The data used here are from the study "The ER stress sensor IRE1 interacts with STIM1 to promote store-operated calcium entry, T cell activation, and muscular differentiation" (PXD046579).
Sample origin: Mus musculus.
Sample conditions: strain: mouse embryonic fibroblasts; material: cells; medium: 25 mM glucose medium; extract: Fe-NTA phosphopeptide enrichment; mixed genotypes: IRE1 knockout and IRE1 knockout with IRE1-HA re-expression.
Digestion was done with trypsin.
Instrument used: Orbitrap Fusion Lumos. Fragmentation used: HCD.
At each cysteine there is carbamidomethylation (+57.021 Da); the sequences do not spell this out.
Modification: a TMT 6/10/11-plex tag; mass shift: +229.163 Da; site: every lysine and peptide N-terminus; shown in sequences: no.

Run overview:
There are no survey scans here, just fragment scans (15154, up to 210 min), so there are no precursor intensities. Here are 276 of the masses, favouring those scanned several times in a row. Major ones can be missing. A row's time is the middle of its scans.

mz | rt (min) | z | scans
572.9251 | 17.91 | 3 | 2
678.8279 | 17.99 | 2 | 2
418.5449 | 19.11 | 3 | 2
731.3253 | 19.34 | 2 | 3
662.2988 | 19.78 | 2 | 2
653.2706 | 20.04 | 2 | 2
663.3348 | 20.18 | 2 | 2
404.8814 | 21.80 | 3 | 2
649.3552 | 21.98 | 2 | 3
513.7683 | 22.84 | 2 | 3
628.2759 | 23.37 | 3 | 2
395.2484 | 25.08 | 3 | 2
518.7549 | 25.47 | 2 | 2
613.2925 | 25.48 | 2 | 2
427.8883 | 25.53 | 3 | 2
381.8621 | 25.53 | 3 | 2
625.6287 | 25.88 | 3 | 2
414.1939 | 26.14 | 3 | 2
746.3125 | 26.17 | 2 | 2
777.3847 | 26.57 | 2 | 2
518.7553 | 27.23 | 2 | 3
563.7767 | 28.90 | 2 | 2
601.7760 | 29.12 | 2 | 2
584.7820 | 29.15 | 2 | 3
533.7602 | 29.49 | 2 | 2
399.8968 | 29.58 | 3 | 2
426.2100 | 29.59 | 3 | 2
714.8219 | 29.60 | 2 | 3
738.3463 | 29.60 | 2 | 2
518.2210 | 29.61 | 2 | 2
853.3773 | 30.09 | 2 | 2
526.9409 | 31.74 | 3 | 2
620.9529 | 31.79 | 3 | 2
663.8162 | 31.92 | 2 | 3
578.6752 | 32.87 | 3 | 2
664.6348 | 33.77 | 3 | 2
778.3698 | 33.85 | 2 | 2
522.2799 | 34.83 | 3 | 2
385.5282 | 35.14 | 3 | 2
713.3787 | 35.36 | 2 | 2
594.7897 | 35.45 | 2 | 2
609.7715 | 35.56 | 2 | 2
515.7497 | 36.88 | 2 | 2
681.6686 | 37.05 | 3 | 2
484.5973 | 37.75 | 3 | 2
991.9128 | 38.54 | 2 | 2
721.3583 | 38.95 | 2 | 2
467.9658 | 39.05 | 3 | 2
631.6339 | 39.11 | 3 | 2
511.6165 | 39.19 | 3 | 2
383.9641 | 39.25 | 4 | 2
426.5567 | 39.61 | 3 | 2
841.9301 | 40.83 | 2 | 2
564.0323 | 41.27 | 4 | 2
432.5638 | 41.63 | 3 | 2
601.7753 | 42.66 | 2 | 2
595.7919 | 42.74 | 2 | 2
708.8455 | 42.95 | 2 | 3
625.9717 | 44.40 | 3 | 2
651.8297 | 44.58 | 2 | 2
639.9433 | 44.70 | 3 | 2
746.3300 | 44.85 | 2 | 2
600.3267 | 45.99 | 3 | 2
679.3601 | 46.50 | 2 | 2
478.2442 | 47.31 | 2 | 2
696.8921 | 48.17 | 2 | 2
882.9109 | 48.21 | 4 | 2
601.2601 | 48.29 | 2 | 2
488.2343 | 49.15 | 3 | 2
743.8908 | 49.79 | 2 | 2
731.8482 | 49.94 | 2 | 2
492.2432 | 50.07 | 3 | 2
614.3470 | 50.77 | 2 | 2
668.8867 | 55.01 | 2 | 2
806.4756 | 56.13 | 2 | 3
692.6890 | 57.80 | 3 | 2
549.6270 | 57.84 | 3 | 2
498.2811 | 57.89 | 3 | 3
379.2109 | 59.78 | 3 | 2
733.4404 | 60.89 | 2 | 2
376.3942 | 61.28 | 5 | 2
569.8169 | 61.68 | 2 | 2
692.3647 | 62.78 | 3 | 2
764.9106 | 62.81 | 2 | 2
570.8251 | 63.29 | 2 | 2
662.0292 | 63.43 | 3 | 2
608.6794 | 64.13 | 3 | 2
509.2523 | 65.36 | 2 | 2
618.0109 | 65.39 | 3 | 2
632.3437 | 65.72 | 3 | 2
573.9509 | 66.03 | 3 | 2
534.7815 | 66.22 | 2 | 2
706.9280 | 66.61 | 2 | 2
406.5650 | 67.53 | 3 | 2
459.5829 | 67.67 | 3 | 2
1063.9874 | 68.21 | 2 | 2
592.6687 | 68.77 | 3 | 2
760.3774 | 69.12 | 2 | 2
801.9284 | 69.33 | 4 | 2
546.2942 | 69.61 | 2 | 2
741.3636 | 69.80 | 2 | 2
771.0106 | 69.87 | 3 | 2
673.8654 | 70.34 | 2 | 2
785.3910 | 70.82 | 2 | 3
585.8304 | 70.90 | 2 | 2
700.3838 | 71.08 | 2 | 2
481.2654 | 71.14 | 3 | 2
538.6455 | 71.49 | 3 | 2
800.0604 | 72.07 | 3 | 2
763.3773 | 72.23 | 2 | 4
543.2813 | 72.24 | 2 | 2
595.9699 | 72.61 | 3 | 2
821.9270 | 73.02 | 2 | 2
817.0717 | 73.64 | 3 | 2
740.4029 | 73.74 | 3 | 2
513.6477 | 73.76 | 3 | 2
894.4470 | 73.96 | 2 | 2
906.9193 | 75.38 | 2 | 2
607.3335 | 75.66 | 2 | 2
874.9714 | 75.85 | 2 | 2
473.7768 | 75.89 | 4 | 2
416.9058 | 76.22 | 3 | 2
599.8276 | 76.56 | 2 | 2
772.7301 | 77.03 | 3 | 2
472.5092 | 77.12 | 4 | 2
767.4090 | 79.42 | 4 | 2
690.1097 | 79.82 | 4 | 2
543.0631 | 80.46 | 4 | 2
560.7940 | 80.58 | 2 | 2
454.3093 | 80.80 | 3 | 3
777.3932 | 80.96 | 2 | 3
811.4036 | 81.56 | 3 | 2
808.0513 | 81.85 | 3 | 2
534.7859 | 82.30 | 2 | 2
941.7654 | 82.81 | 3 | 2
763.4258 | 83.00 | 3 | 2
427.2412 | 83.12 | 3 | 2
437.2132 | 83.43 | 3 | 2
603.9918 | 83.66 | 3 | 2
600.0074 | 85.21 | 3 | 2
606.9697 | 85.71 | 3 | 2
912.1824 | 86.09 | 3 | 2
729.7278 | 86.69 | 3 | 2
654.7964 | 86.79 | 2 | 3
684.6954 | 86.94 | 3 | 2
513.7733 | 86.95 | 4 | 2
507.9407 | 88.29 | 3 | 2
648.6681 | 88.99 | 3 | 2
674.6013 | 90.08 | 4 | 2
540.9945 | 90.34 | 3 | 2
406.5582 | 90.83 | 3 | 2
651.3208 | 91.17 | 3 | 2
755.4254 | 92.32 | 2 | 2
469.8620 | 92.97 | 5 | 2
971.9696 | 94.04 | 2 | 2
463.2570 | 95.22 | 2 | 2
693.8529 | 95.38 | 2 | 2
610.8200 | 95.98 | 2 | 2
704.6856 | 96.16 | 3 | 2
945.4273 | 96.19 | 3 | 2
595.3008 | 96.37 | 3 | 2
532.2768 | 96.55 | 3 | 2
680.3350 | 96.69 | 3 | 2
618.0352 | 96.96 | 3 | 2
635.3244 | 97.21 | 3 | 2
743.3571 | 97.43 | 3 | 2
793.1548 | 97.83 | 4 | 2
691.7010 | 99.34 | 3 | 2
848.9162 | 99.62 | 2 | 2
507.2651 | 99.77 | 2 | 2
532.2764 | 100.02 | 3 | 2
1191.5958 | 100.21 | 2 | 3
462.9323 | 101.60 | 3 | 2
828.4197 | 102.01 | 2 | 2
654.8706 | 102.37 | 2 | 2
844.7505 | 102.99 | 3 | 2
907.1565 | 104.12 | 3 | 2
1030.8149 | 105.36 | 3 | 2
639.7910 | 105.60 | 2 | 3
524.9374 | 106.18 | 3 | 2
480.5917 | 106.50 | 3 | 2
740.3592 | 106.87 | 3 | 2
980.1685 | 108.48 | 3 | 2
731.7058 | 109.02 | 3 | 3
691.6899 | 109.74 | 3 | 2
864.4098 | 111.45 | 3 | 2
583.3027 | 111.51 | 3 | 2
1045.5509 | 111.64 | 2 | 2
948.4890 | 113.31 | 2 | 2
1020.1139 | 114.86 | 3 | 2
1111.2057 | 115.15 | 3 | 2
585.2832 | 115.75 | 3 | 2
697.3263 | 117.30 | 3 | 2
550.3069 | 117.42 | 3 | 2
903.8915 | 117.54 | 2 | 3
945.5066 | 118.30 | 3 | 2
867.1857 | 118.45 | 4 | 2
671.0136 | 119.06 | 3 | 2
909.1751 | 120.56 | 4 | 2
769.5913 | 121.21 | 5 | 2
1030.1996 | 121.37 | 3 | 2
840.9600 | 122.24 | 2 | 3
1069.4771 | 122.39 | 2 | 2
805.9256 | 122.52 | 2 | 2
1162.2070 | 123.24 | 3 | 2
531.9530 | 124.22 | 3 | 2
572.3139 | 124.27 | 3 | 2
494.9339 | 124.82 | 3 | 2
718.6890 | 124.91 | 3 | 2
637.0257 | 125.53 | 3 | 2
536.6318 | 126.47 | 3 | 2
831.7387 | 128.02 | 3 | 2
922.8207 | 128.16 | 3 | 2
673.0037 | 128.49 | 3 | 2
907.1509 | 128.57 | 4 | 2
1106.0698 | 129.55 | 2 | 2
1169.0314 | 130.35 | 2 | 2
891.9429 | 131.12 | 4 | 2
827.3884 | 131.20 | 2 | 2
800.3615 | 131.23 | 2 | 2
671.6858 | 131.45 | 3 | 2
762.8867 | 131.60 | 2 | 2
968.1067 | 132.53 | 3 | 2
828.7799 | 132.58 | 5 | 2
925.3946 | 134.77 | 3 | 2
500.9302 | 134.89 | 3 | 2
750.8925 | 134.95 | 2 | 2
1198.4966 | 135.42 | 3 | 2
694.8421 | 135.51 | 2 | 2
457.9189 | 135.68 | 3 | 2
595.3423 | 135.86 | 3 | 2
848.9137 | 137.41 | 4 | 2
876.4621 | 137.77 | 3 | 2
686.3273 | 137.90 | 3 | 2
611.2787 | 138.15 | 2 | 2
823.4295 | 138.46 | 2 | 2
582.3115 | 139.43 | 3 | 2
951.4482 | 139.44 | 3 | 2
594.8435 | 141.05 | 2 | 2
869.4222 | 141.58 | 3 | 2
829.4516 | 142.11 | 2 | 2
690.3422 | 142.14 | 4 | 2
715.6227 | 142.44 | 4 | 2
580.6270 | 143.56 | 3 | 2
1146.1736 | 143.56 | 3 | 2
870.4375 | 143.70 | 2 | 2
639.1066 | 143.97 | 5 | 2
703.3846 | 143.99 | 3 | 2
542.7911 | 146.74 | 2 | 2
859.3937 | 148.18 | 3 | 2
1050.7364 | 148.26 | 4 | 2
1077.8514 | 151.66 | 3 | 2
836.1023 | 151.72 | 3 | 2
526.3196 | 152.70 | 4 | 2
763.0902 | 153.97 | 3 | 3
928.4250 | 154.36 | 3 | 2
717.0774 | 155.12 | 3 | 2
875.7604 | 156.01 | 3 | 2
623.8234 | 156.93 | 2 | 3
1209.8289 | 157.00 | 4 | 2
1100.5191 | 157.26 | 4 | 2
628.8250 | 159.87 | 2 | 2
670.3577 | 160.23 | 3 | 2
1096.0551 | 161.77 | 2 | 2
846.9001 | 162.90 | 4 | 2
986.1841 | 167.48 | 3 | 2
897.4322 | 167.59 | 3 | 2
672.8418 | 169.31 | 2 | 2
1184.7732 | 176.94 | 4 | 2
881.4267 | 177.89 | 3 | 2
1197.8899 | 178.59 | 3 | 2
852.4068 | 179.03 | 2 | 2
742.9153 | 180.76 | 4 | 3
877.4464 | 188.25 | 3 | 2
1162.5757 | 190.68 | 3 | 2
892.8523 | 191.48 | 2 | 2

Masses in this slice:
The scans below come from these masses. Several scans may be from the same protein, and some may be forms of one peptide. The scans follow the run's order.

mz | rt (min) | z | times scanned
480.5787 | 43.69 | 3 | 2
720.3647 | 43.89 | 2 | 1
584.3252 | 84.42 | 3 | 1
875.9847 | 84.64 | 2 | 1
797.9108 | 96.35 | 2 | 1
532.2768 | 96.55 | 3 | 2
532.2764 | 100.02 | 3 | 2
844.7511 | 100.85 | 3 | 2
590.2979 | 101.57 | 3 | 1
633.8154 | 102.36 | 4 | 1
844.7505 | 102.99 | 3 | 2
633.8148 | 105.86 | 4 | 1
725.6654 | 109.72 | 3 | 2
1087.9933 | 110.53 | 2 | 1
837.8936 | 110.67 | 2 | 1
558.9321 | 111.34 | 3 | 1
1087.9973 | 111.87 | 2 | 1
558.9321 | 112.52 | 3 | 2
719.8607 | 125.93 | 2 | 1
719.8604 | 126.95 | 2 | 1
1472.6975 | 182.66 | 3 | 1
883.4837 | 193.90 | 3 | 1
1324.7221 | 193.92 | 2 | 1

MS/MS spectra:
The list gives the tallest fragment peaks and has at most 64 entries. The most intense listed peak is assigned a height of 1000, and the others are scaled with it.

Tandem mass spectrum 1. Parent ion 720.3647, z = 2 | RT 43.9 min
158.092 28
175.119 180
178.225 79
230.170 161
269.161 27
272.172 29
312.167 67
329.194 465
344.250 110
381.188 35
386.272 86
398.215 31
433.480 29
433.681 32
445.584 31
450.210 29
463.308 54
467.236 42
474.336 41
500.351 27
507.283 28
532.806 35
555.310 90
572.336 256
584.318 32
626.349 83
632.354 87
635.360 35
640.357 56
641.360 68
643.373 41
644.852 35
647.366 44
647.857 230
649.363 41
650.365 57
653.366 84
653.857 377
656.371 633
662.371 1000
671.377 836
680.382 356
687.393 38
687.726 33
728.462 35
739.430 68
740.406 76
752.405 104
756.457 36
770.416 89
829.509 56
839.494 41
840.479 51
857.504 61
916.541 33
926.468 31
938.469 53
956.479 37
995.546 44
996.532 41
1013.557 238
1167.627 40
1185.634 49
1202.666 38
Potential peptides:
1. RADALTSS[Phospho]PGR (confidence 0.98)
From: DNA replication licensing factor MCM2 (Mcm2, P97310)
Explained peaks: 175.12 y1; 329.19 y3; 386.27 b1; 572.34 b3; 643.37 b4; 756.46 b5; 857.50 b6; 158.09 y1-NH3; 312.17 y3-NH3; 398.22 y4-H3PO4; 770.42 y8-H3PO4; 956.48 y10-H3PO4; 555.31 b3-NH3; 626.35 b4-NH3; 739.43 b5-NH3; 839.49 b6-H2O; 840.48 b6-NH3; 1013.56 b8-H3PO4; 507.28 b8-H3PO4²⁺; 1167.63 b10-H3PO4; 584.32 b10-H3PO4²⁺; 728.46 a5; 829.51 a6; 671.38 parent-H3PO4²⁺; 230.17 tag ion

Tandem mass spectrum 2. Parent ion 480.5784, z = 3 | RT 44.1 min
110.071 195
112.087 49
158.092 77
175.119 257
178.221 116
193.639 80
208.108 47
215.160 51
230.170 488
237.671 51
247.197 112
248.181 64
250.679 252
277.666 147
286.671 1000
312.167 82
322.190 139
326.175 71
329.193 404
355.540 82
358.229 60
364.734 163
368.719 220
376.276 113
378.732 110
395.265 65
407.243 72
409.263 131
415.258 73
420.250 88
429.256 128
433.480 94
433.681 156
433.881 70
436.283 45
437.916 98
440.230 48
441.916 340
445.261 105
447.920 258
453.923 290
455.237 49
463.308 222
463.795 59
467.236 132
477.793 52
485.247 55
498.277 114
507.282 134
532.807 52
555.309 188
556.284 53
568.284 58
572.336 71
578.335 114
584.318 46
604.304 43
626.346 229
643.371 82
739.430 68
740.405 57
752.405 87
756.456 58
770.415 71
The same neutral mass as scan 1, at another charge and at about the same time. Shared peaks include that scan's b3, b4, b5, y1 and y3.
Potential peptides:
1. RADALTSS[Phospho]PGR (confidence 0.85)
2. RADALTS[Phospho]SPGR (confidence 0.10)
These differ only in where the modification sits.
From: DNA replication licensing factor MCM2 (Mcm2, P97310)
Explained peaks (top candidate): 175.12 y1; 329.19 y3; 193.64 b1²⁺; 572.34 b3; 286.67 b3²⁺; 643.37 b4; 322.19 b4²⁺; 756.46 b5; 378.73 b5²⁺; 429.26 b6²⁺; 158.09 y1-NH3; 312.17 y3-NH3; 485.25 y5-H3PO4; 770.42 y8-H3PO4; 555.31 b3-NH3; 277.67 b3-H2O²⁺; 626.35 b4-NH3; 739.43 b5-NH3; 420.25 b6-H2O²⁺; 507.28 b8-H3PO4²⁺; 584.32 b10-H3PO4²⁺; 447.92 parent-H3PO4³⁺; 112.09 imm R-NH3; 230.17 tag ion

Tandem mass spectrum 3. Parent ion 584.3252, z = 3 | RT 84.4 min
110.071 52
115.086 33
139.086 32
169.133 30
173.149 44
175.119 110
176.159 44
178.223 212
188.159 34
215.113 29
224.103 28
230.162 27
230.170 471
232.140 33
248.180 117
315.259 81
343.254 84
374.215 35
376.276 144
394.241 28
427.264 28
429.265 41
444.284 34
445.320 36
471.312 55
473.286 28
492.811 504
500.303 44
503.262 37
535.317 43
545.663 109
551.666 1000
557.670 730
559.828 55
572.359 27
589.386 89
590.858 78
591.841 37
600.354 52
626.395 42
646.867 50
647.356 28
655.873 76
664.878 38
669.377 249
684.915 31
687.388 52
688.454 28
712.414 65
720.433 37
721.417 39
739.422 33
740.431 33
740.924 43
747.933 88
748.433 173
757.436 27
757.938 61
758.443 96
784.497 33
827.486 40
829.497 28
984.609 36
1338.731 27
Potential peptides:
1. IQES[Phospho]PGKVAAGR (confidence 0.99)
From: DNA replication licensing factor MCM2 (Mcm2, P97310)
Explained peaks: 175.12 y1; 232.14 y2; 374.22 y4; 473.29 y5; 444.28 y7²⁺; 984.61 y8; 492.81 y8²⁺; 343.25 b1; 471.31 b2; 600.35 b3; 215.11 y2-NH3; 591.84 y10-H3PO4²⁺; 655.87 y11-H3PO4²⁺; 669.38 b4-H3PO4; 590.86 b7-H3PO4²⁺; 315.26 a1; 572.36 a3; 551.67 parent-H3PO4³⁺; 230.17 tag ion

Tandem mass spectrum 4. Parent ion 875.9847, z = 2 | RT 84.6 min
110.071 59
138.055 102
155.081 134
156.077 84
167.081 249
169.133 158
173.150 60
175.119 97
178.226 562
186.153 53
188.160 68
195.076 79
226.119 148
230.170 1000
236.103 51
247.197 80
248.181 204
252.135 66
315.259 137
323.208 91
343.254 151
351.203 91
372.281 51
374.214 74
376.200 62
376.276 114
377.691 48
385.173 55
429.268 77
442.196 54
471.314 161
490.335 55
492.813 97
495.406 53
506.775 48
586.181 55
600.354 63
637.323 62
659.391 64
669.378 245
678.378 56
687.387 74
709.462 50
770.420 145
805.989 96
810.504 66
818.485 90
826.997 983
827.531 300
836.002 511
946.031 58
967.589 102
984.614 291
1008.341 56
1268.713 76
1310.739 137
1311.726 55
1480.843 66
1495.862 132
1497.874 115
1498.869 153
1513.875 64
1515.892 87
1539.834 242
The same neutral mass as scan 3, at another charge and at about the same time. Recurring here: that scan's b1, b2, b3, y1, y4, y8 and y8²⁺.
Potential peptides:
1. IQES[Phospho]PGKVAAGR (confidence 0.99)
From: DNA replication licensing factor MCM2 (Mcm2, P97310)
Explained peaks: 175.12 y1; 374.21 y4; 984.61 y8; 492.81 y8²⁺; 343.25 b1; 471.31 b2; 600.35 b3; 967.59 y8-NH3; 1310.74 y11-H3PO4; 669.38 b4-H3PO4; 315.26 a1; 827.00 parent-H3PO4²⁺; 230.17 tag ion

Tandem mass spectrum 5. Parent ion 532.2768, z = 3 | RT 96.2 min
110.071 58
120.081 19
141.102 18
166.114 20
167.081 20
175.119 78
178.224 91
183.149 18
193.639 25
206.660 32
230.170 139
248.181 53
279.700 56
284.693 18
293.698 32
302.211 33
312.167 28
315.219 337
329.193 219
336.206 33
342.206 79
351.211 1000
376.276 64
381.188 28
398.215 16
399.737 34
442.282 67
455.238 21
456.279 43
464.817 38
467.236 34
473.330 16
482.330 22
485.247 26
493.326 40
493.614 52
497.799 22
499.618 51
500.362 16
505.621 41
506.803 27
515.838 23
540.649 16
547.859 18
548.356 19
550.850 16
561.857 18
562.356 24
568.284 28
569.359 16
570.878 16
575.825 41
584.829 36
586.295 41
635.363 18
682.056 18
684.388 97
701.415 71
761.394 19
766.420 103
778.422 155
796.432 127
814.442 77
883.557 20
Potential peptides:
1. RISDPLTSS[Phospho]PGR (confidence 0.90)
2. RISDPLTS[Phospho]SPGR (confidence 0.05)
These differ only in where the modification sits.
From: DNA replication licensing factor MCM2 (Mcm2, P97310)
Explained peaks (top candidate): 175.12 y1; 329.19 y3; 193.64 b1²⁺; 293.70 b3²⁺; 701.42 b4; 351.21 b4²⁺; 399.74 b5²⁺; 456.28 b6²⁺; 506.80 b7²⁺; 312.17 y3-NH3; 398.22 y4-H3PO4; 485.25 y5-H3PO4; 586.30 y6-H3PO4; 796.43 y8-H3PO4; 482.33 b2-NH3; 569.36 b3-NH3; 284.69 b3-H2O²⁺; 684.39 b4-NH3; 342.21 b4-H2O²⁺; 497.80 b7-H2O²⁺; 584.83 b9-H3PO4²⁺; 499.62 parent-H3PO4³⁺; 230.17 tag ion

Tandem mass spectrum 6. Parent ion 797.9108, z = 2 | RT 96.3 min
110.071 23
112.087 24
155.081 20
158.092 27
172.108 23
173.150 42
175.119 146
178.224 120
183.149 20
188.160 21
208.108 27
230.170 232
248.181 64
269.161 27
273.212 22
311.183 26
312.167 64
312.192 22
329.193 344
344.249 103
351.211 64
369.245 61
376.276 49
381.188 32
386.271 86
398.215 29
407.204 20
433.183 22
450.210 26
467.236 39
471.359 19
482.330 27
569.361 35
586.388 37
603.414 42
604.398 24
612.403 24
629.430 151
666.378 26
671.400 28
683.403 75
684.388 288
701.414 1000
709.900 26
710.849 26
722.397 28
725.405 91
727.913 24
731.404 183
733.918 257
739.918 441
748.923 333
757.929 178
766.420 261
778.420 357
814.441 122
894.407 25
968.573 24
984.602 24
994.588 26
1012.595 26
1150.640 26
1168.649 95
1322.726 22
The same neutral mass as scan 5, in a different charge state and at about the same time. Shared peaks include scan 5's b4, y1 and y3.
Potential peptides:
1. RISDPLTSS[Phospho]PGR (confidence 0.95)
From: DNA replication licensing factor MCM2 (Mcm2, P97310)
Explained peaks: 175.12 y1; 329.19 y3; 894.41 y8; 386.27 b1; 586.39 b3; 701.41 b4; 1012.60 b7; 710.85 b11²⁺; 158.09 y1-NH3; 311.18 y3-H2O; 312.17 y3-NH3; 398.22 y4-H3PO4; 482.33 b2-NH3; 569.36 b3-NH3; 683.40 b4-H2O; 684.39 b4-NH3; 994.59 b7-H2O; 1168.65 b9-H3PO4; 1322.73 b11-H3PO4; 471.36 a2; 984.60 a7; 748.92 parent-H3PO4²⁺; 155.08 int(PG); 312.19 int(PLT); 112.09 imm R-NH3; 230.17 tag ion

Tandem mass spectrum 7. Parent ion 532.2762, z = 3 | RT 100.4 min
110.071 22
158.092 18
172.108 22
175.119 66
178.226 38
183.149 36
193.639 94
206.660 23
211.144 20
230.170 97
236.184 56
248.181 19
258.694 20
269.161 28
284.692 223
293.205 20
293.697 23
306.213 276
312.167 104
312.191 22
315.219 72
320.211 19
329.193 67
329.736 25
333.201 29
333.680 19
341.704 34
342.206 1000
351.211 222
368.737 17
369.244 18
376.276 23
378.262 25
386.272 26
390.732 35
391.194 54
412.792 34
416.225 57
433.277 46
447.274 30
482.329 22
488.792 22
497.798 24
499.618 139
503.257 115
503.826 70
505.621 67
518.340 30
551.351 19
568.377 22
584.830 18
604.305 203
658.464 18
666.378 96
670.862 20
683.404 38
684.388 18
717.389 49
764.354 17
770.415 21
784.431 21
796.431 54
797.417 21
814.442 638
Same neutral mass as scan 6, at another charge, but 4 min later. A modification may sit on another residue here, which would move the fragments between the two sites. Recurring here: scan 6's b1, y1 and y3.
Potential peptides:
1. RIS[Phospho]DPLTSSPGR (confidence 0.99)
From: DNA replication licensing factor MCM2 (Mcm2, P97310)
Explained peaks: 175.12 y1; 329.19 y3; 416.23 y4; 503.26 y5; 604.31 y6; 717.39 y7; 814.44 y8; 386.27 b1; 193.64 b1²⁺; 333.68 b3²⁺; 391.19 b4²⁺; 158.09 y1-NH3; 312.17 y3-NH3; 796.43 y8-H2O; 797.42 y8-NH3; 482.33 b2-NH3; 568.38 b3-H3PO4; 284.69 b3-H3PO4²⁺; 683.40 b4-H3PO4; 764.35 b4-NH3; 342.21 b4-H3PO4²⁺; 390.73 b5-H3PO4²⁺; 447.27 b6-H3PO4²⁺; 497.80 b7-H3PO4²⁺; 584.83 b9-H3PO4²⁺; 499.62 parent-H3PO4³⁺; 183.15 int(PL-CO); 211.14 int(PL); 312.19 int(PLT); 230.17 tag ion

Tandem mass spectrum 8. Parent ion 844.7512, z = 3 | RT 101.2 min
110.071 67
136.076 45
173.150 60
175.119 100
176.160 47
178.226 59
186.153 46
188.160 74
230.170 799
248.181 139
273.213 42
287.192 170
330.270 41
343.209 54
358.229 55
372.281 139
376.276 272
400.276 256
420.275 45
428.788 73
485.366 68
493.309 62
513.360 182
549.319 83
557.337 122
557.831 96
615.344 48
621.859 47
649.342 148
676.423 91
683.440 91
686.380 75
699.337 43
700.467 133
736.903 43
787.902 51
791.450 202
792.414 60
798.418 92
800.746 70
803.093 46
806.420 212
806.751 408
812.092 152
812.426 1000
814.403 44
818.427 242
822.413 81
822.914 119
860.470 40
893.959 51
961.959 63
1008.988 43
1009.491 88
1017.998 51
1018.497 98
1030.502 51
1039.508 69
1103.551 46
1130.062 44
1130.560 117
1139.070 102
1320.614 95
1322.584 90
Potential peptides:
1. GLLYDS[Phospho]SEEDEERPARK (confidence 0.95)
From: DNA replication licensing factor MCM2 (Mcm2, P97310)
Explained peaks: 376.28 y1; 700.47 y4; 428.79 y5²⁺; 493.31 y6²⁺; 557.83 y7²⁺; 615.34 y8²⁺; 787.90 y11²⁺; 287.19 b1; 400.28 b2; 513.36 b3; 676.42 b4; 791.45 b5; 683.44 y4-NH3; 420.28 y5-NH3²⁺; 549.32 y7-NH3²⁺; 822.41 y12-H3PO4²⁺; 1018.00 y15-H3PO4²⁺; 860.47 b6-H3PO4; 1320.61 b10-H3PO4; 372.28 a2; 485.37 a3; 812.09 parent-H3PO4³⁺; 136.08 imm Y; 230.17 tag ion; 822.91 y12-H3PO4²⁺ M+1; 1018.50 y15-H3PO4²⁺ M+1

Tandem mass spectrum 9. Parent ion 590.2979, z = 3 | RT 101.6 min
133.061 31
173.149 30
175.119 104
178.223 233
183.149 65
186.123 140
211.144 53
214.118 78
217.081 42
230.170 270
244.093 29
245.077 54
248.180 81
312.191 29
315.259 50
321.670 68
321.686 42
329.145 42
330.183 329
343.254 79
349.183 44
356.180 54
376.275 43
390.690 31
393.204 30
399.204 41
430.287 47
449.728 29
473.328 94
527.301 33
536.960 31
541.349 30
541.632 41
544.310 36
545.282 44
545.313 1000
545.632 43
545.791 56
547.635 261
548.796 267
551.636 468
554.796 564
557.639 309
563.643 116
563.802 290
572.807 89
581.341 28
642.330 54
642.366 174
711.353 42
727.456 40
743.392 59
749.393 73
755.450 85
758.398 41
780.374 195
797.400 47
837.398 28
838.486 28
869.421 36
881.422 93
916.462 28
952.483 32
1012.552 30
Potential peptides:
1. ISDPLTSS[Phospho]PGRSSR (confidence 0.70)
2. ISDPLTS[Phospho]SPGRSSR (confidence 0.20)
3. ISDPLT[Phospho]SSPGRSSR (confidence 0.10)
These differ only in where the modification sits.
From: DNA replication licensing factor MCM2 (Mcm2, P97310)
Explained peaks (top candidate): 175.12 y1; 349.18 y3; 330.18 y6²⁺; 343.25 b1; 430.29 b2; 545.31 b3; 642.37 b4; 755.45 b5; 545.28 y5-NH3; 642.33 y6-NH3; 321.67 y6-NH3²⁺; 916.46 y9-H3PO4; 563.80 y11-H3PO4²⁺; 527.30 b3-H2O; 838.49 b6-H2O; 1012.55 b8-H3PO4; 315.26 a1; 727.46 a5; 557.64 parent-H3PO4³⁺; 312.19 int(PLT); 230.17 tag ion

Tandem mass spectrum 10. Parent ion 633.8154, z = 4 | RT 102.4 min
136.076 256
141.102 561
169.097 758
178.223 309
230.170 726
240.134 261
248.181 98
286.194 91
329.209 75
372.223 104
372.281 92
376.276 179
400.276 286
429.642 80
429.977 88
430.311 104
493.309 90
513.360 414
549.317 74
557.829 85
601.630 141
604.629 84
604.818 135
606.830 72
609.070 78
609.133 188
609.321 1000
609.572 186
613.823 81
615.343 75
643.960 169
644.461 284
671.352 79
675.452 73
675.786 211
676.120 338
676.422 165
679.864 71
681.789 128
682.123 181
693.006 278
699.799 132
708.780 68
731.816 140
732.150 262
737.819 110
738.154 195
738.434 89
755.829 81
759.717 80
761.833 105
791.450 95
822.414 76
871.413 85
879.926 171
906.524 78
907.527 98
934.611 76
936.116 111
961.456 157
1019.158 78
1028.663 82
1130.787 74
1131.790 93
Same neutral mass as scan 8, in a different charge state. Recurring here: that scan's b2, b3, b4, b5, y1, y6²⁺, y7²⁺ and y8²⁺.
Potential peptides:
1. GLLYDS[Phospho]SEEDEERPARK (confidence 0.55)
2. GLLYDSS[Phospho]EEDEERPARK (confidence 0.45)
These differ only in where the modification sits.
From: DNA replication licensing factor MCM2 (Mcm2, P97310)
Explained peaks (top candidate): 376.28 y1; 286.19 y5³⁺; 493.31 y6²⁺; 329.21 y6³⁺; 557.83 y7²⁺; 372.22 y7³⁺; 615.34 y8²⁺; 679.86 y9²⁺; 400.28 b2; 513.36 b3; 676.42 b4; 791.45 b5; 549.32 y7-NH3²⁺; 606.83 y8-NH3²⁺; 671.35 y9-NH3²⁺; 822.41 y12-H3PO4²⁺; 879.93 y13-H3PO4²⁺; 961.46 y14-H3PO4²⁺; 372.28 a2; 609.32 parent-H3PO4⁴⁺; 136.08 imm Y; 230.17 tag ion; 609.57 parent-H3PO4⁴⁺ M+1

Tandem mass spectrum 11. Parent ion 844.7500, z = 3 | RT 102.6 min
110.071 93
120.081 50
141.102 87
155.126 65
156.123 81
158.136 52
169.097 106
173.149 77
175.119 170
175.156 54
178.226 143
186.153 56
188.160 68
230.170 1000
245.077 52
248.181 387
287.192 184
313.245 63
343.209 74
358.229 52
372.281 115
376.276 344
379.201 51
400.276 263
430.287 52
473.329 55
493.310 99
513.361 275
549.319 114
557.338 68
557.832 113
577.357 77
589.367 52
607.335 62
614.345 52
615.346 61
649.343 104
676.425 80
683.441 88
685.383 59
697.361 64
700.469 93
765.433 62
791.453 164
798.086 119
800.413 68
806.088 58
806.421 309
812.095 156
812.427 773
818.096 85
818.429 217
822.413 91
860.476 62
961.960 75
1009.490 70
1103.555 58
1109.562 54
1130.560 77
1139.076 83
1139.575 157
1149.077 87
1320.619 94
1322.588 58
The same precursor as scan 8. The peaks in common include that scan's b3, b4, b5, y1, y4, y6²⁺, y7²⁺ and y8²⁺.
Potential peptides:
1. GLLYDS[Phospho]SEEDEERPARK (confidence 0.65)
2. GLLYDSS[Phospho]EEDEERPARK (confidence 0.30)
These differ only in where the modification sits.
From: DNA replication licensing factor MCM2 (Mcm2, P97310)
Explained peaks (top candidate): 376.28 y1; 700.47 y4; 493.31 y6²⁺; 557.83 y7²⁺; 615.35 y8²⁺; 287.19 b1; 400.28 b2; 513.36 b3; 676.43 b4; 791.45 b5; 683.44 y4-NH3; 549.32 y7-NH3²⁺; 822.41 y12-H3PO4²⁺; 860.48 b6-H3PO4; 1320.62 b10-H3PO4; 372.28 a2; 812.10 parent-H3PO4³⁺; 230.17 tag ion

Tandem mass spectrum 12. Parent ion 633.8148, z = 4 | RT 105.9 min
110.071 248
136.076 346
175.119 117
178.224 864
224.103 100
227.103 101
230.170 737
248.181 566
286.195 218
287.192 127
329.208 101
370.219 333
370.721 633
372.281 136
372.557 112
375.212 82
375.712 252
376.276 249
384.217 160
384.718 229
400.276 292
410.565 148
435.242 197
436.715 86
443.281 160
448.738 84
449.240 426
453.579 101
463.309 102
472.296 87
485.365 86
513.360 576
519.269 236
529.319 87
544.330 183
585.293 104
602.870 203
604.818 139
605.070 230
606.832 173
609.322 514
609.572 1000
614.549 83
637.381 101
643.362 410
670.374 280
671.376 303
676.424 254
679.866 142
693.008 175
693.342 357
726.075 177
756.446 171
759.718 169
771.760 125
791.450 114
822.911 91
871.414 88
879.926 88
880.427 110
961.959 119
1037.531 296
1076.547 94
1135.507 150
The same neutral mass as scan 8, in a different charge state, but 5 min later. The peaks in common include scan 8's b1, b2, b3, b4, b5 and y1.
Potential peptides:
1. GLLYDS[Phospho]SEEDEERPARK (confidence 0.60)
2. GLLYDSS[Phospho]EEDEERPARK (confidence 0.40)
These differ only in where the modification sits.
From: DNA replication licensing factor MCM2 (Mcm2, P97310)
Explained peaks (top candidate): 376.28 y1; 286.20 y5³⁺; 329.21 y6³⁺; 410.57 y8³⁺; 679.87 y9²⁺; 453.58 y9³⁺; 287.19 b1; 400.28 b2; 513.36 b3; 676.42 b4; 791.45 b5; 606.83 y8-NH3²⁺; 879.93 y13-H3PO4²⁺; 1076.55 b8-H3PO4; 372.28 a2; 485.37 a3; 609.32 parent-H3PO4⁴⁺; 136.08 imm Y; 230.17 tag ion; 609.57 parent-H3PO4⁴⁺ M+1; 880.43 y13-H3PO4²⁺ M+1

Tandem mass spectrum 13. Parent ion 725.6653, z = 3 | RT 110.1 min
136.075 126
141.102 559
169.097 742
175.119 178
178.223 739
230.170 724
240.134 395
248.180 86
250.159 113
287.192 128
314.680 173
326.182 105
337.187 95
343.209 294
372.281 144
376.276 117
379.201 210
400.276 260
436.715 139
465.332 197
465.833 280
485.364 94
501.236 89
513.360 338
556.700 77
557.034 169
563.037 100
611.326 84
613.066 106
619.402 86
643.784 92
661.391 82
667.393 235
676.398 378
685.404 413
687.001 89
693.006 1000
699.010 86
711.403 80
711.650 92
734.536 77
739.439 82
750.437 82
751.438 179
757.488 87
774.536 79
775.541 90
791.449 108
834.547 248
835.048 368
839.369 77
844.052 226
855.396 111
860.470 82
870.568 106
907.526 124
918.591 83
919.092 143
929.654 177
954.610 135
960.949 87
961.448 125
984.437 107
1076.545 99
Relative to scan 8, the neutral mass is about 357.26 Da lighter. The peaks in common include scan 8's b1, b2, b3 and b5. Moved by the same mass, divided by the ion's charge: scan 8's y4 to 343.21 (y3 here), y5²⁺ to 250.16 (y4²⁺ here), y6²⁺ to 314.68 (y5²⁺ here), y7²⁺ to 379.20 (y6²⁺ here), y8²⁺ to 436.72 (y7²⁺ here).
Potential peptides:
1. GLLYDS[Phospho]SEEDEERPAR (confidence 0.80)
2. GLLYDSS[Phospho]EEDEERPAR (confidence 0.20)
These differ only in where the modification sits.
From: DNA replication licensing factor MCM2 (Mcm2, P97310)
Explained peaks (top candidate): 175.12 y1; 343.21 y3; 250.16 y4²⁺; 314.68 y5²⁺; 379.20 y6²⁺; 436.72 y7²⁺; 501.24 y8²⁺; 287.19 b1; 400.28 b2; 513.36 b3; 791.45 b5; 326.18 y3-NH3; 611.33 y5-NH3; 855.40 y7-NH3; 984.44 y8-NH3; 643.78 y11-H3PO4²⁺; 839.37 y14-H3PO4²⁺; 860.47 b6-H3PO4; 1076.55 b8-H3PO4; 372.28 a2; 485.36 a3; 693.01 parent-H3PO4³⁺; 136.08 imm Y; 230.17 tag ion

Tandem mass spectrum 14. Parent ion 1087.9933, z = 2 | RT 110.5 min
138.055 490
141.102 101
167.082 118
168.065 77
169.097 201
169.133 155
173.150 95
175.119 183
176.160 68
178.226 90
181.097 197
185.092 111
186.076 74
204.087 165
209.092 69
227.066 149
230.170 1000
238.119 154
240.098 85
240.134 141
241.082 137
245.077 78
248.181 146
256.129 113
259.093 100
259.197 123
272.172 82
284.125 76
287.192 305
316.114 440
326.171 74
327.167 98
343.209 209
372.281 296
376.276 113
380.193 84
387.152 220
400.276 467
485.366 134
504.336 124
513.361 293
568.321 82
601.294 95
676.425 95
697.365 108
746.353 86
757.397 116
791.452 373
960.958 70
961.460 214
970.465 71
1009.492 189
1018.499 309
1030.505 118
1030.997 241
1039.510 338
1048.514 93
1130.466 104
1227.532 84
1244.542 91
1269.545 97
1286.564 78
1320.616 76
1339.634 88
Against scan 8, the neutral mass is about 357.26 Da lighter. The peaks in common include that scan's b1, b2, b3, b4 and b5. Moved by the same mass: that scan's y4 to 343.21 (y3 here).
Potential peptides:
1. GLLYDS[Phospho]SEEDEERPAR (confidence 0.60)
2. GLLYDSS[Phospho]EEDEERPAR (confidence 0.35)
These differ only in where the modification sits.
From: DNA replication licensing factor MCM2 (Mcm2, P97310)
Explained peaks (top candidate): 175.12 y1; 343.21 y3; 757.40 y6; 287.19 b1; 400.28 b2; 513.36 b3; 676.43 b4; 791.45 b5; 1286.56 y11-H3PO4; 1320.62 b10-H3PO4; 259.20 a1; 372.28 a2; 485.37 a3; 230.17 tag ion

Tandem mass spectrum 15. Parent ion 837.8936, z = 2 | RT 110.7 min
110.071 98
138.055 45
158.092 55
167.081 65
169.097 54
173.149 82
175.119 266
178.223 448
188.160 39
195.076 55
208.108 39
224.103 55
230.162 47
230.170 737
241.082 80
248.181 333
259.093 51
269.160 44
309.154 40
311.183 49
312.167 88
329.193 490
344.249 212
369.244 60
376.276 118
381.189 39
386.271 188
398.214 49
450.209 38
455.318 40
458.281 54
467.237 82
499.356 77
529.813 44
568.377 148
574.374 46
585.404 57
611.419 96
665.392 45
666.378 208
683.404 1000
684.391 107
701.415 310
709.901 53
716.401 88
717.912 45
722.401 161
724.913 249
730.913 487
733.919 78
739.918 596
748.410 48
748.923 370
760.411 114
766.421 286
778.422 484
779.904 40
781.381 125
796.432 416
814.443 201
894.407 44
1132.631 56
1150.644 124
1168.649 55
Against scan 5, this peptide measures about 79.96 Da heavier. Shared peaks include that scan's y1 and y3. Shifted by that mass: that scan's b4 to 781.38.
Potential peptides:
1. RIS[Phospho]DPLTSS[Phospho]PGR (confidence 0.95)
From: DNA replication licensing factor MCM2 (Mcm2, P97310)
Explained peaks: 175.12 y1; 329.19 y3; 894.41 y8; 386.27 b1; 499.36 b2; 781.38 b4; 158.09 y1-NH3; 311.18 y3-H2O; 312.17 y3-NH3; 398.21 y4-H3PO4; 796.43 y8-H3PO4; 568.38 b3-H3PO4; 683.40 b4-H3PO4; 230.17 tag ion

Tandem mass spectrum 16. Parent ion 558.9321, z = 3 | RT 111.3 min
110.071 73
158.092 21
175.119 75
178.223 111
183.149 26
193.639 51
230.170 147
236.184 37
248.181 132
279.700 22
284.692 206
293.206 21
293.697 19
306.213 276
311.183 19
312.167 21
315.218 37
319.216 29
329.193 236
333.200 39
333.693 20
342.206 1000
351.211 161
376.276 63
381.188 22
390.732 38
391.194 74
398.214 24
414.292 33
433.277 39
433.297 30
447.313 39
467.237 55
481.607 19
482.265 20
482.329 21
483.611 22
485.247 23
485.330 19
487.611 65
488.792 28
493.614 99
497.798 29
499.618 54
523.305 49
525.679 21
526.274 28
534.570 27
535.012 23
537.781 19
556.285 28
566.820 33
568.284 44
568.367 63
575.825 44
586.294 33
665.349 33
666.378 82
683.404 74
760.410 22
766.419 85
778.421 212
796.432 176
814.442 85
Relative to scan 5, this peptide measures about 79.97 Da heavier. The peaks in common include that scan's b1²⁺, y1 and y3. Moved by the same mass, divided by the ion's charge: that scan's b4²⁺ to 391.19.
Potential peptides:
1. RIS[Phospho]DPLTSS[Phospho]PGR (confidence 0.95)
From: DNA replication licensing factor MCM2 (Mcm2, P97310)
Explained peaks: 175.12 y1; 329.19 y3; 193.64 b1²⁺; 391.19 b4²⁺; 158.09 y1-NH3; 311.18 y3-H2O; 312.17 y3-NH3; 398.21 y4-H3PO4; 485.25 y5-H3PO4; 586.29 y6-H3PO4; 796.43 y8-H3PO4; 482.33 b2-NH3; 568.37 b3-H3PO4; 284.69 b3-H3PO4²⁺; 683.40 b4-H3PO4; 342.21 b4-H3PO4²⁺; 390.73 b5-H3PO4²⁺; 497.80 b7-H3PO4²⁺; 537.78 b7-H2O²⁺; 526.27 parent-H3PO4³⁺; 230.17 tag ion

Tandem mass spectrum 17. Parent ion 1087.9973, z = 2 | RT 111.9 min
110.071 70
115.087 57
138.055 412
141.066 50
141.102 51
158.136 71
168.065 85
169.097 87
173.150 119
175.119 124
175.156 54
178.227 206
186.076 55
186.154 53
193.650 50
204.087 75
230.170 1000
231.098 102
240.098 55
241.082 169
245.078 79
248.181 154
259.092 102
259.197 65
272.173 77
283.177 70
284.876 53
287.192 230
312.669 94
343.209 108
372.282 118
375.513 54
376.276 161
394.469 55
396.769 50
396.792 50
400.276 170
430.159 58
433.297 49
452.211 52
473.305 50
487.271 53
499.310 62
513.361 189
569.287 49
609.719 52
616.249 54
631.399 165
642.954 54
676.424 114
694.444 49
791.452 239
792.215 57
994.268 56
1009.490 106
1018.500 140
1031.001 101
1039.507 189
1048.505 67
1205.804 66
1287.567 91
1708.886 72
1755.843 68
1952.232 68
Relative to scan 8, this peptide measures about 357.25 Da lighter. Shared peaks include scan 8's b1, b2, b3, b4 and b5. Moved by the same mass: scan 8's y4 to 343.21 (y3 here).
Potential peptides:
1. GLLYDS[Phospho]SEEDEERPAR (confidence 0.65)
2. GLLYDSS[Phospho]EEDEERPAR (confidence 0.35)
These differ only in where the modification sits.
From: DNA replication licensing factor MCM2 (Mcm2, P97310)
Explained peaks (top candidate): 175.12 y1; 343.21 y3; 499.31 y4; 287.19 b1; 400.28 b2; 513.36 b3; 676.42 b4; 791.45 b5; 259.20 a1; 372.28 a2; 230.17 tag ion

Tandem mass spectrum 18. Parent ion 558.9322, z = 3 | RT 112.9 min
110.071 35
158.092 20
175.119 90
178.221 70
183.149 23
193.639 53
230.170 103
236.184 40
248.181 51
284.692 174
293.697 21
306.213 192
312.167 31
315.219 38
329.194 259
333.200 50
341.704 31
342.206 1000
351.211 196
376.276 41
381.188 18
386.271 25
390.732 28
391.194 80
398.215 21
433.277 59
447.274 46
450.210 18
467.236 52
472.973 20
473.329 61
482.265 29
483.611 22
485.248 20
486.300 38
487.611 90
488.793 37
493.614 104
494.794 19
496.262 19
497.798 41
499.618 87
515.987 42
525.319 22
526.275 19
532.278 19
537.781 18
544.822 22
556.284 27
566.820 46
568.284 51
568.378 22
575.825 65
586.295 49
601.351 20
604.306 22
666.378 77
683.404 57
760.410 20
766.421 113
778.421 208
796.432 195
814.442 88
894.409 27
Same precursor as scan 16, but 2 min later. The peaks in common include scan 16's b1²⁺, b4²⁺, y1 and y3.
Potential peptides:
1. RIS[Phospho]DPLTSS[Phospho]PGR (confidence 0.90)
2. RIS[Phospho]DPLTS[Phospho]SPGR (confidence 0.05)
These differ only in where the modification sits.
From: DNA replication licensing factor MCM2 (Mcm2, P97310)
Explained peaks (top candidate): 175.12 y1; 329.19 y3; 894.41 y8; 386.27 b1; 193.64 b1²⁺; 391.19 b4²⁺; 496.26 b6²⁺; 158.09 y1-NH3; 312.17 y3-NH3; 398.22 y4-H3PO4; 485.25 y5-H3PO4; 586.30 y6-H3PO4; 796.43 y8-H3PO4; 568.38 b3-H3PO4; 284.69 b3-H3PO4²⁺; 683.40 b4-H3PO4; 342.21 b4-H3PO4²⁺; 390.73 b5-H3PO4²⁺; 447.27 b6-H3PO4²⁺; 497.80 b7-H3PO4²⁺; 537.78 b7-H2O²⁺; 526.28 parent-H3PO4³⁺; 230.17 tag ion

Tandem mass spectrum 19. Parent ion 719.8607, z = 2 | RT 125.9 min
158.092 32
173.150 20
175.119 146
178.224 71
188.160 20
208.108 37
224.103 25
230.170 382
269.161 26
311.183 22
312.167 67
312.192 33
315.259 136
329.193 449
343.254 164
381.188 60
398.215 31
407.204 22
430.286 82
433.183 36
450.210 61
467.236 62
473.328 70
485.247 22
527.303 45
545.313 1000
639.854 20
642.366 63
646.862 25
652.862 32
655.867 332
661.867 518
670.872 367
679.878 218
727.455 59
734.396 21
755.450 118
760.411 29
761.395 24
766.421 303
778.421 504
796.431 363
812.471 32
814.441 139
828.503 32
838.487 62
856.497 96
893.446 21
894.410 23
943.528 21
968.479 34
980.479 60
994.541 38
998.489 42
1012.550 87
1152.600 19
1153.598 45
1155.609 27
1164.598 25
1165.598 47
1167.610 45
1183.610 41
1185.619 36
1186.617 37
Compared with scan 6, the neutral mass is about 156.10 Da lighter. The peaks in common include scan 6's y1, y3 and y8. Shifted by that mass: that scan's b3 to 430.29 (b2 here), b4 to 545.31 (b3 here), b7 to 856.50 (b6 here).
Potential peptides:
1. ISDPLTSS[Phospho]PGR (confidence 0.99)
From: DNA replication licensing factor MCM2 (Mcm2, P97310)
Explained peaks: 175.12 y1; 329.19 y3; 894.41 y8; 343.25 b1; 430.29 b2; 545.31 b3; 642.37 b4; 755.45 b5; 856.50 b6; 943.53 b7; 158.09 y1-NH3; 311.18 y3-H2O; 312.17 y3-NH3; 398.22 y4-H3PO4; 485.25 y5-H3PO4; 796.43 y8-H3PO4; 998.49 y10-H3PO4; 527.30 b3-H2O; 838.49 b6-H2O; 1012.55 b8-H3PO4; 315.26 a1; 727.46 a5; 828.50 a6; 670.87 parent-H3PO4²⁺; 312.19 int(PLT); 230.17 tag ion

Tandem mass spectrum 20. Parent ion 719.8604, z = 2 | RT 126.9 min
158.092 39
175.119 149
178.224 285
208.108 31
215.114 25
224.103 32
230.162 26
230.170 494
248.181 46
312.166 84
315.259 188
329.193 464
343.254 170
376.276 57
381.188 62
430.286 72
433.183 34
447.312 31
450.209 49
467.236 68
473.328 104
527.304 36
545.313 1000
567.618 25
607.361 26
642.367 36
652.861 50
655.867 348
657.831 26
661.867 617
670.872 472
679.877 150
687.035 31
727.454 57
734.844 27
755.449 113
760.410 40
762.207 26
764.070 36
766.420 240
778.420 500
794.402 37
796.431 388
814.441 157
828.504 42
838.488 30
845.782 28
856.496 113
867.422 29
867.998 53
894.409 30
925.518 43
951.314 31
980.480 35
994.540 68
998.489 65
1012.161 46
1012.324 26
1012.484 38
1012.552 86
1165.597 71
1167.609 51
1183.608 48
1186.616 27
The same precursor as scan 19. Recurring here: that scan's b2, b3, b4, b5, b6, y1, y3 and y8.
Potential peptides:
1. ISDPLTSS[Phospho]PGR (confidence 0.75)
2. ISDPLTS[Phospho]SPGR (confidence 0.20)
These differ only in where the modification sits.
From: DNA replication licensing factor MCM2 (Mcm2, P97310)
Explained peaks (top candidate): 175.12 y1; 329.19 y3; 894.41 y8; 343.25 b1; 430.29 b2; 545.31 b3; 642.37 b4; 755.45 b5; 856.50 b6; 158.09 y1-NH3; 215.11 y2-NH3; 312.17 y3-NH3; 796.43 y8-H3PO4; 998.49 y10-H3PO4; 527.30 b3-H2O; 838.49 b6-H2O; 925.52 b7-H2O; 1012.55 b8-H3PO4; 315.26 a1; 727.45 a5; 828.50 a6; 670.87 parent-H3PO4²⁺; 230.17 tag ion

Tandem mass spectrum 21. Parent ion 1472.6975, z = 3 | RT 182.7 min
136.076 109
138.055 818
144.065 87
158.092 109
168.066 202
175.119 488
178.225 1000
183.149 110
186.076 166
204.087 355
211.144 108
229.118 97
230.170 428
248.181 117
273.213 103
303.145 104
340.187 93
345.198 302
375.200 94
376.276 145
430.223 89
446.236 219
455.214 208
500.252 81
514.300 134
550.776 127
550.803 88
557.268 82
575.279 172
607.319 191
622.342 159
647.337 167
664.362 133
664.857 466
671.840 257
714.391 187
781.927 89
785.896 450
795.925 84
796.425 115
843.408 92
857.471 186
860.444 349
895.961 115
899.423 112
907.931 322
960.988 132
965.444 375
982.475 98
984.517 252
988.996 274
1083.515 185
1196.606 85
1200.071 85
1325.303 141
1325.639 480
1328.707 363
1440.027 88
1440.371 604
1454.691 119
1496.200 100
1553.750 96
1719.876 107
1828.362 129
Potential peptides:
1. DYRPIPELDVYEAEGLALDDEDVEELTAS[Phospho]QREAAER (confidence 0.65)
2. DYRPIPELDVYEAEGLALDDEDVEELT[Phospho]ASQREAAER (confidence 0.35)
These differ only in where the modification sits.
From: DNA replication licensing factor MCM2 (Mcm2, P97310)
Explained peaks (top candidate): 175.12 y1; 375.20 y3; 446.24 y4; 575.28 y5; 430.22 y7²⁺; 345.20 b1; 664.36 b3; 550.80 b7²⁺; 1328.71 b9; 664.86 b9²⁺; 714.39 b10²⁺; 795.93 b11²⁺; 1719.88 b12; 860.44 b12²⁺; 895.96 b13²⁺; 989.00 b15²⁺; 158.09 y1-NH3; 557.27 y5-H2O; 500.25 y9-H3PO4²⁺; 550.78 y10-H3PO4²⁺; 607.32 y11-H3PO4²⁺; 671.84 y12-H3PO4²⁺; 785.90 y14-H3PO4²⁺; 843.41 y15-H3PO4²⁺; 907.93 y16-H3PO4²⁺; 965.44 y17-H3PO4²⁺; 1200.07 y22-H3PO4²⁺; 647.34 b3-NH3; 857.47 b5-NH3; 1440.03 parent-H3PO4³⁺; 183.15 int(PI-CO); 211.14 int(PI); 229.12 int(LD); 340.19 int(IPE); 455.21 int(PELD); 136.08 imm Y; 230.17 tag ion; 796.43 b11²⁺ M+1

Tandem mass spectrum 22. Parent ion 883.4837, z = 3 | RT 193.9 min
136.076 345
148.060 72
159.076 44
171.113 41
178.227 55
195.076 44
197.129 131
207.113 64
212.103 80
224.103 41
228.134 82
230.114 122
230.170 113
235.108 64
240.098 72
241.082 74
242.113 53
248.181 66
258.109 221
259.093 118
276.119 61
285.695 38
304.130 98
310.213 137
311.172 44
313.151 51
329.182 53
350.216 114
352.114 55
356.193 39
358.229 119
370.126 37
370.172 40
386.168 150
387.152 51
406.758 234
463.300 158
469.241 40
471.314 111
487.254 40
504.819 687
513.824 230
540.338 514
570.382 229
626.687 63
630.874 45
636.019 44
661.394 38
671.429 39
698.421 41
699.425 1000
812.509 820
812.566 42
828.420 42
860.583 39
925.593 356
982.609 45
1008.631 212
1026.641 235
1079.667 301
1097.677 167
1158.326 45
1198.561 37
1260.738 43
Potential peptides:
1. QIVEILTAYASAVGIGTTQVQQE (confidence 0.99)
From: MICOS complex subunit Mic60 (Immt, Q8CAQ8)
Explained peaks: 148.06 y1; 276.12 y2; 358.23 b1; 471.31 b2; 570.38 b3; 699.43 b4; 812.51 b5; 925.59 b6; 1026.64 b7; 1097.68 b8; 1260.74 b9; 258.11 y2-H2O; 259.09 y2-NH3; 386.17 y3-H2O; 387.15 y3-NH3; 1008.63 b7-H2O; 1079.67 b8-H2O; 671.43 a4; 159.08 int(AS); 171.11 int(AV); 207.11 int(AY-CO); 212.10 int(TQ-H2O); 228.13 int(QV); 230.11 int(TQ); 235.11 int(AY); 311.17 int(TQV-H2O); 329.18 int(TQV); 356.19 int(QVQ); 136.08 imm Y; 230.17 tag ion

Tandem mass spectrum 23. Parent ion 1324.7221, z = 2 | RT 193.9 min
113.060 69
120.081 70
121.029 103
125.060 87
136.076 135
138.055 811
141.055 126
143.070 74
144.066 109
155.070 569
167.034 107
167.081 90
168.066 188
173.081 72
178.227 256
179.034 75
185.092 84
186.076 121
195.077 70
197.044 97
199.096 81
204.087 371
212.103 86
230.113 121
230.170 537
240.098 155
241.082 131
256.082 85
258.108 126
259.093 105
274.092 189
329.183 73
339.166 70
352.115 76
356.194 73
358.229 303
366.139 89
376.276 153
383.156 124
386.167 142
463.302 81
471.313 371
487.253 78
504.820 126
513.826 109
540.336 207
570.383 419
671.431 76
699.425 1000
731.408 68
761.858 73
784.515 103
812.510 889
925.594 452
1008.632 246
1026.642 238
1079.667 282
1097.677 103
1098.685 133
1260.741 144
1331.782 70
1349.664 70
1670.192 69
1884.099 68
The same neutral mass as scan 22, at another charge and at about the same time. Recurring here: scan 22's b2, b3, b4, b5, b6, b7, b8 and b9.
Potential peptides:
1. QIVEILTAYASAVGIGTTQVQQE (confidence 0.90)
From: MICOS complex subunit Mic60 (Immt, Q8CAQ8)
Explained peaks: 358.23 b1; 471.31 b2; 570.38 b3; 699.43 b4; 812.51 b5; 925.59 b6; 1026.64 b7; 1097.68 b8; 1260.74 b9; 1331.78 b10; 258.11 y2-H2O; 259.09 y2-NH3; 386.17 y3-H2O; 1008.63 b7-H2O; 1079.67 b8-H2O; 671.43 a4; 784.52 a5; 212.10 int(TQ-H2O); 230.11 int(TQ); 329.18 int(TQV); 356.19 int(QVQ); 136.08 imm Y; 230.17 tag ion; 1098.69 b8 M+1

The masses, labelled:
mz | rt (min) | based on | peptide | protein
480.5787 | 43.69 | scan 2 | RADALTSS[Phospho]PGR (site uncertain) | Mcm2
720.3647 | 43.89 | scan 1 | RADALTSS[Phospho]PGR | Mcm2
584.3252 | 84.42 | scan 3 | IQES[Phospho]PGKVAAGR | Mcm2
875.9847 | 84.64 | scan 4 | IQES[Phospho]PGKVAAGR | Mcm2
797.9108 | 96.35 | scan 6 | RISDPLTSS[Phospho]PGR | Mcm2
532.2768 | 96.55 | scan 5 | RISDPLTSS[Phospho]PGR (site uncertain) | Mcm2
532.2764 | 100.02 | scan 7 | RIS[Phospho]DPLTSSPGR | Mcm2
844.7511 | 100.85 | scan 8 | GLLYDS[Phospho]SEEDEERPARK | Mcm2
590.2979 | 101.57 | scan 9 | ISDPLTSS[Phospho]PGRSSR (site uncertain) | Mcm2
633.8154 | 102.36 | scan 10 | GLLYDS[Phospho]SEEDEERPARK (site uncertain) | Mcm2
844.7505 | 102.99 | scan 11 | GLLYDS[Phospho]SEEDEERPARK (site uncertain) | Mcm2
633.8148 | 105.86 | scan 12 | GLLYDS[Phospho]SEEDEERPARK (site uncertain) | Mcm2
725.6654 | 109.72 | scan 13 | GLLYDS[Phospho]SEEDEERPAR (site uncertain) | Mcm2
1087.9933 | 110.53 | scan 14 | GLLYDS[Phospho]SEEDEERPAR (site uncertain) | Mcm2
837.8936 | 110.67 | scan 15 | RIS[Phospho]DPLTSS[Phospho]PGR | Mcm2
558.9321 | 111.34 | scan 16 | RIS[Phospho]DPLTSS[Phospho]PGR | Mcm2
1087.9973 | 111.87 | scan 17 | GLLYDS[Phospho]SEEDEERPAR (site uncertain) | Mcm2
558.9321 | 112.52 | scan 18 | RIS[Phospho]DPLTSS[Phospho]PGR (site uncertain) | Mcm2
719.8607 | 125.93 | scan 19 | ISDPLTSS[Phospho]PGR | Mcm2
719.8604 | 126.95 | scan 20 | ISDPLTSS[Phospho]PGR (site uncertain) | Mcm2
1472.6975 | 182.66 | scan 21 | DYRPIPELDVYEAEGLALDDEDVEELTAS[Phospho]QREAAER (site uncertain) | Mcm2
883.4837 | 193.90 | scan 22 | QIVEILTAYASAVGIGTTQVQQE | Immt
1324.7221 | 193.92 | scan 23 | QIVEILTAYASAVGIGTTQVQQE | Immt

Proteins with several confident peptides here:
- Scans 1, 2, 3, 4, 5, 6, 7, 8, 9, 10, 11, 12, 13, 14, 15, 16, 17, 18, 19, 20 and 21: 8 peptides of DNA replication licensing factor MCM2 (Mcm2, P97310). These scans cover residues 19-44, 80-115, 134-150 and 378-389 of its 904 residues.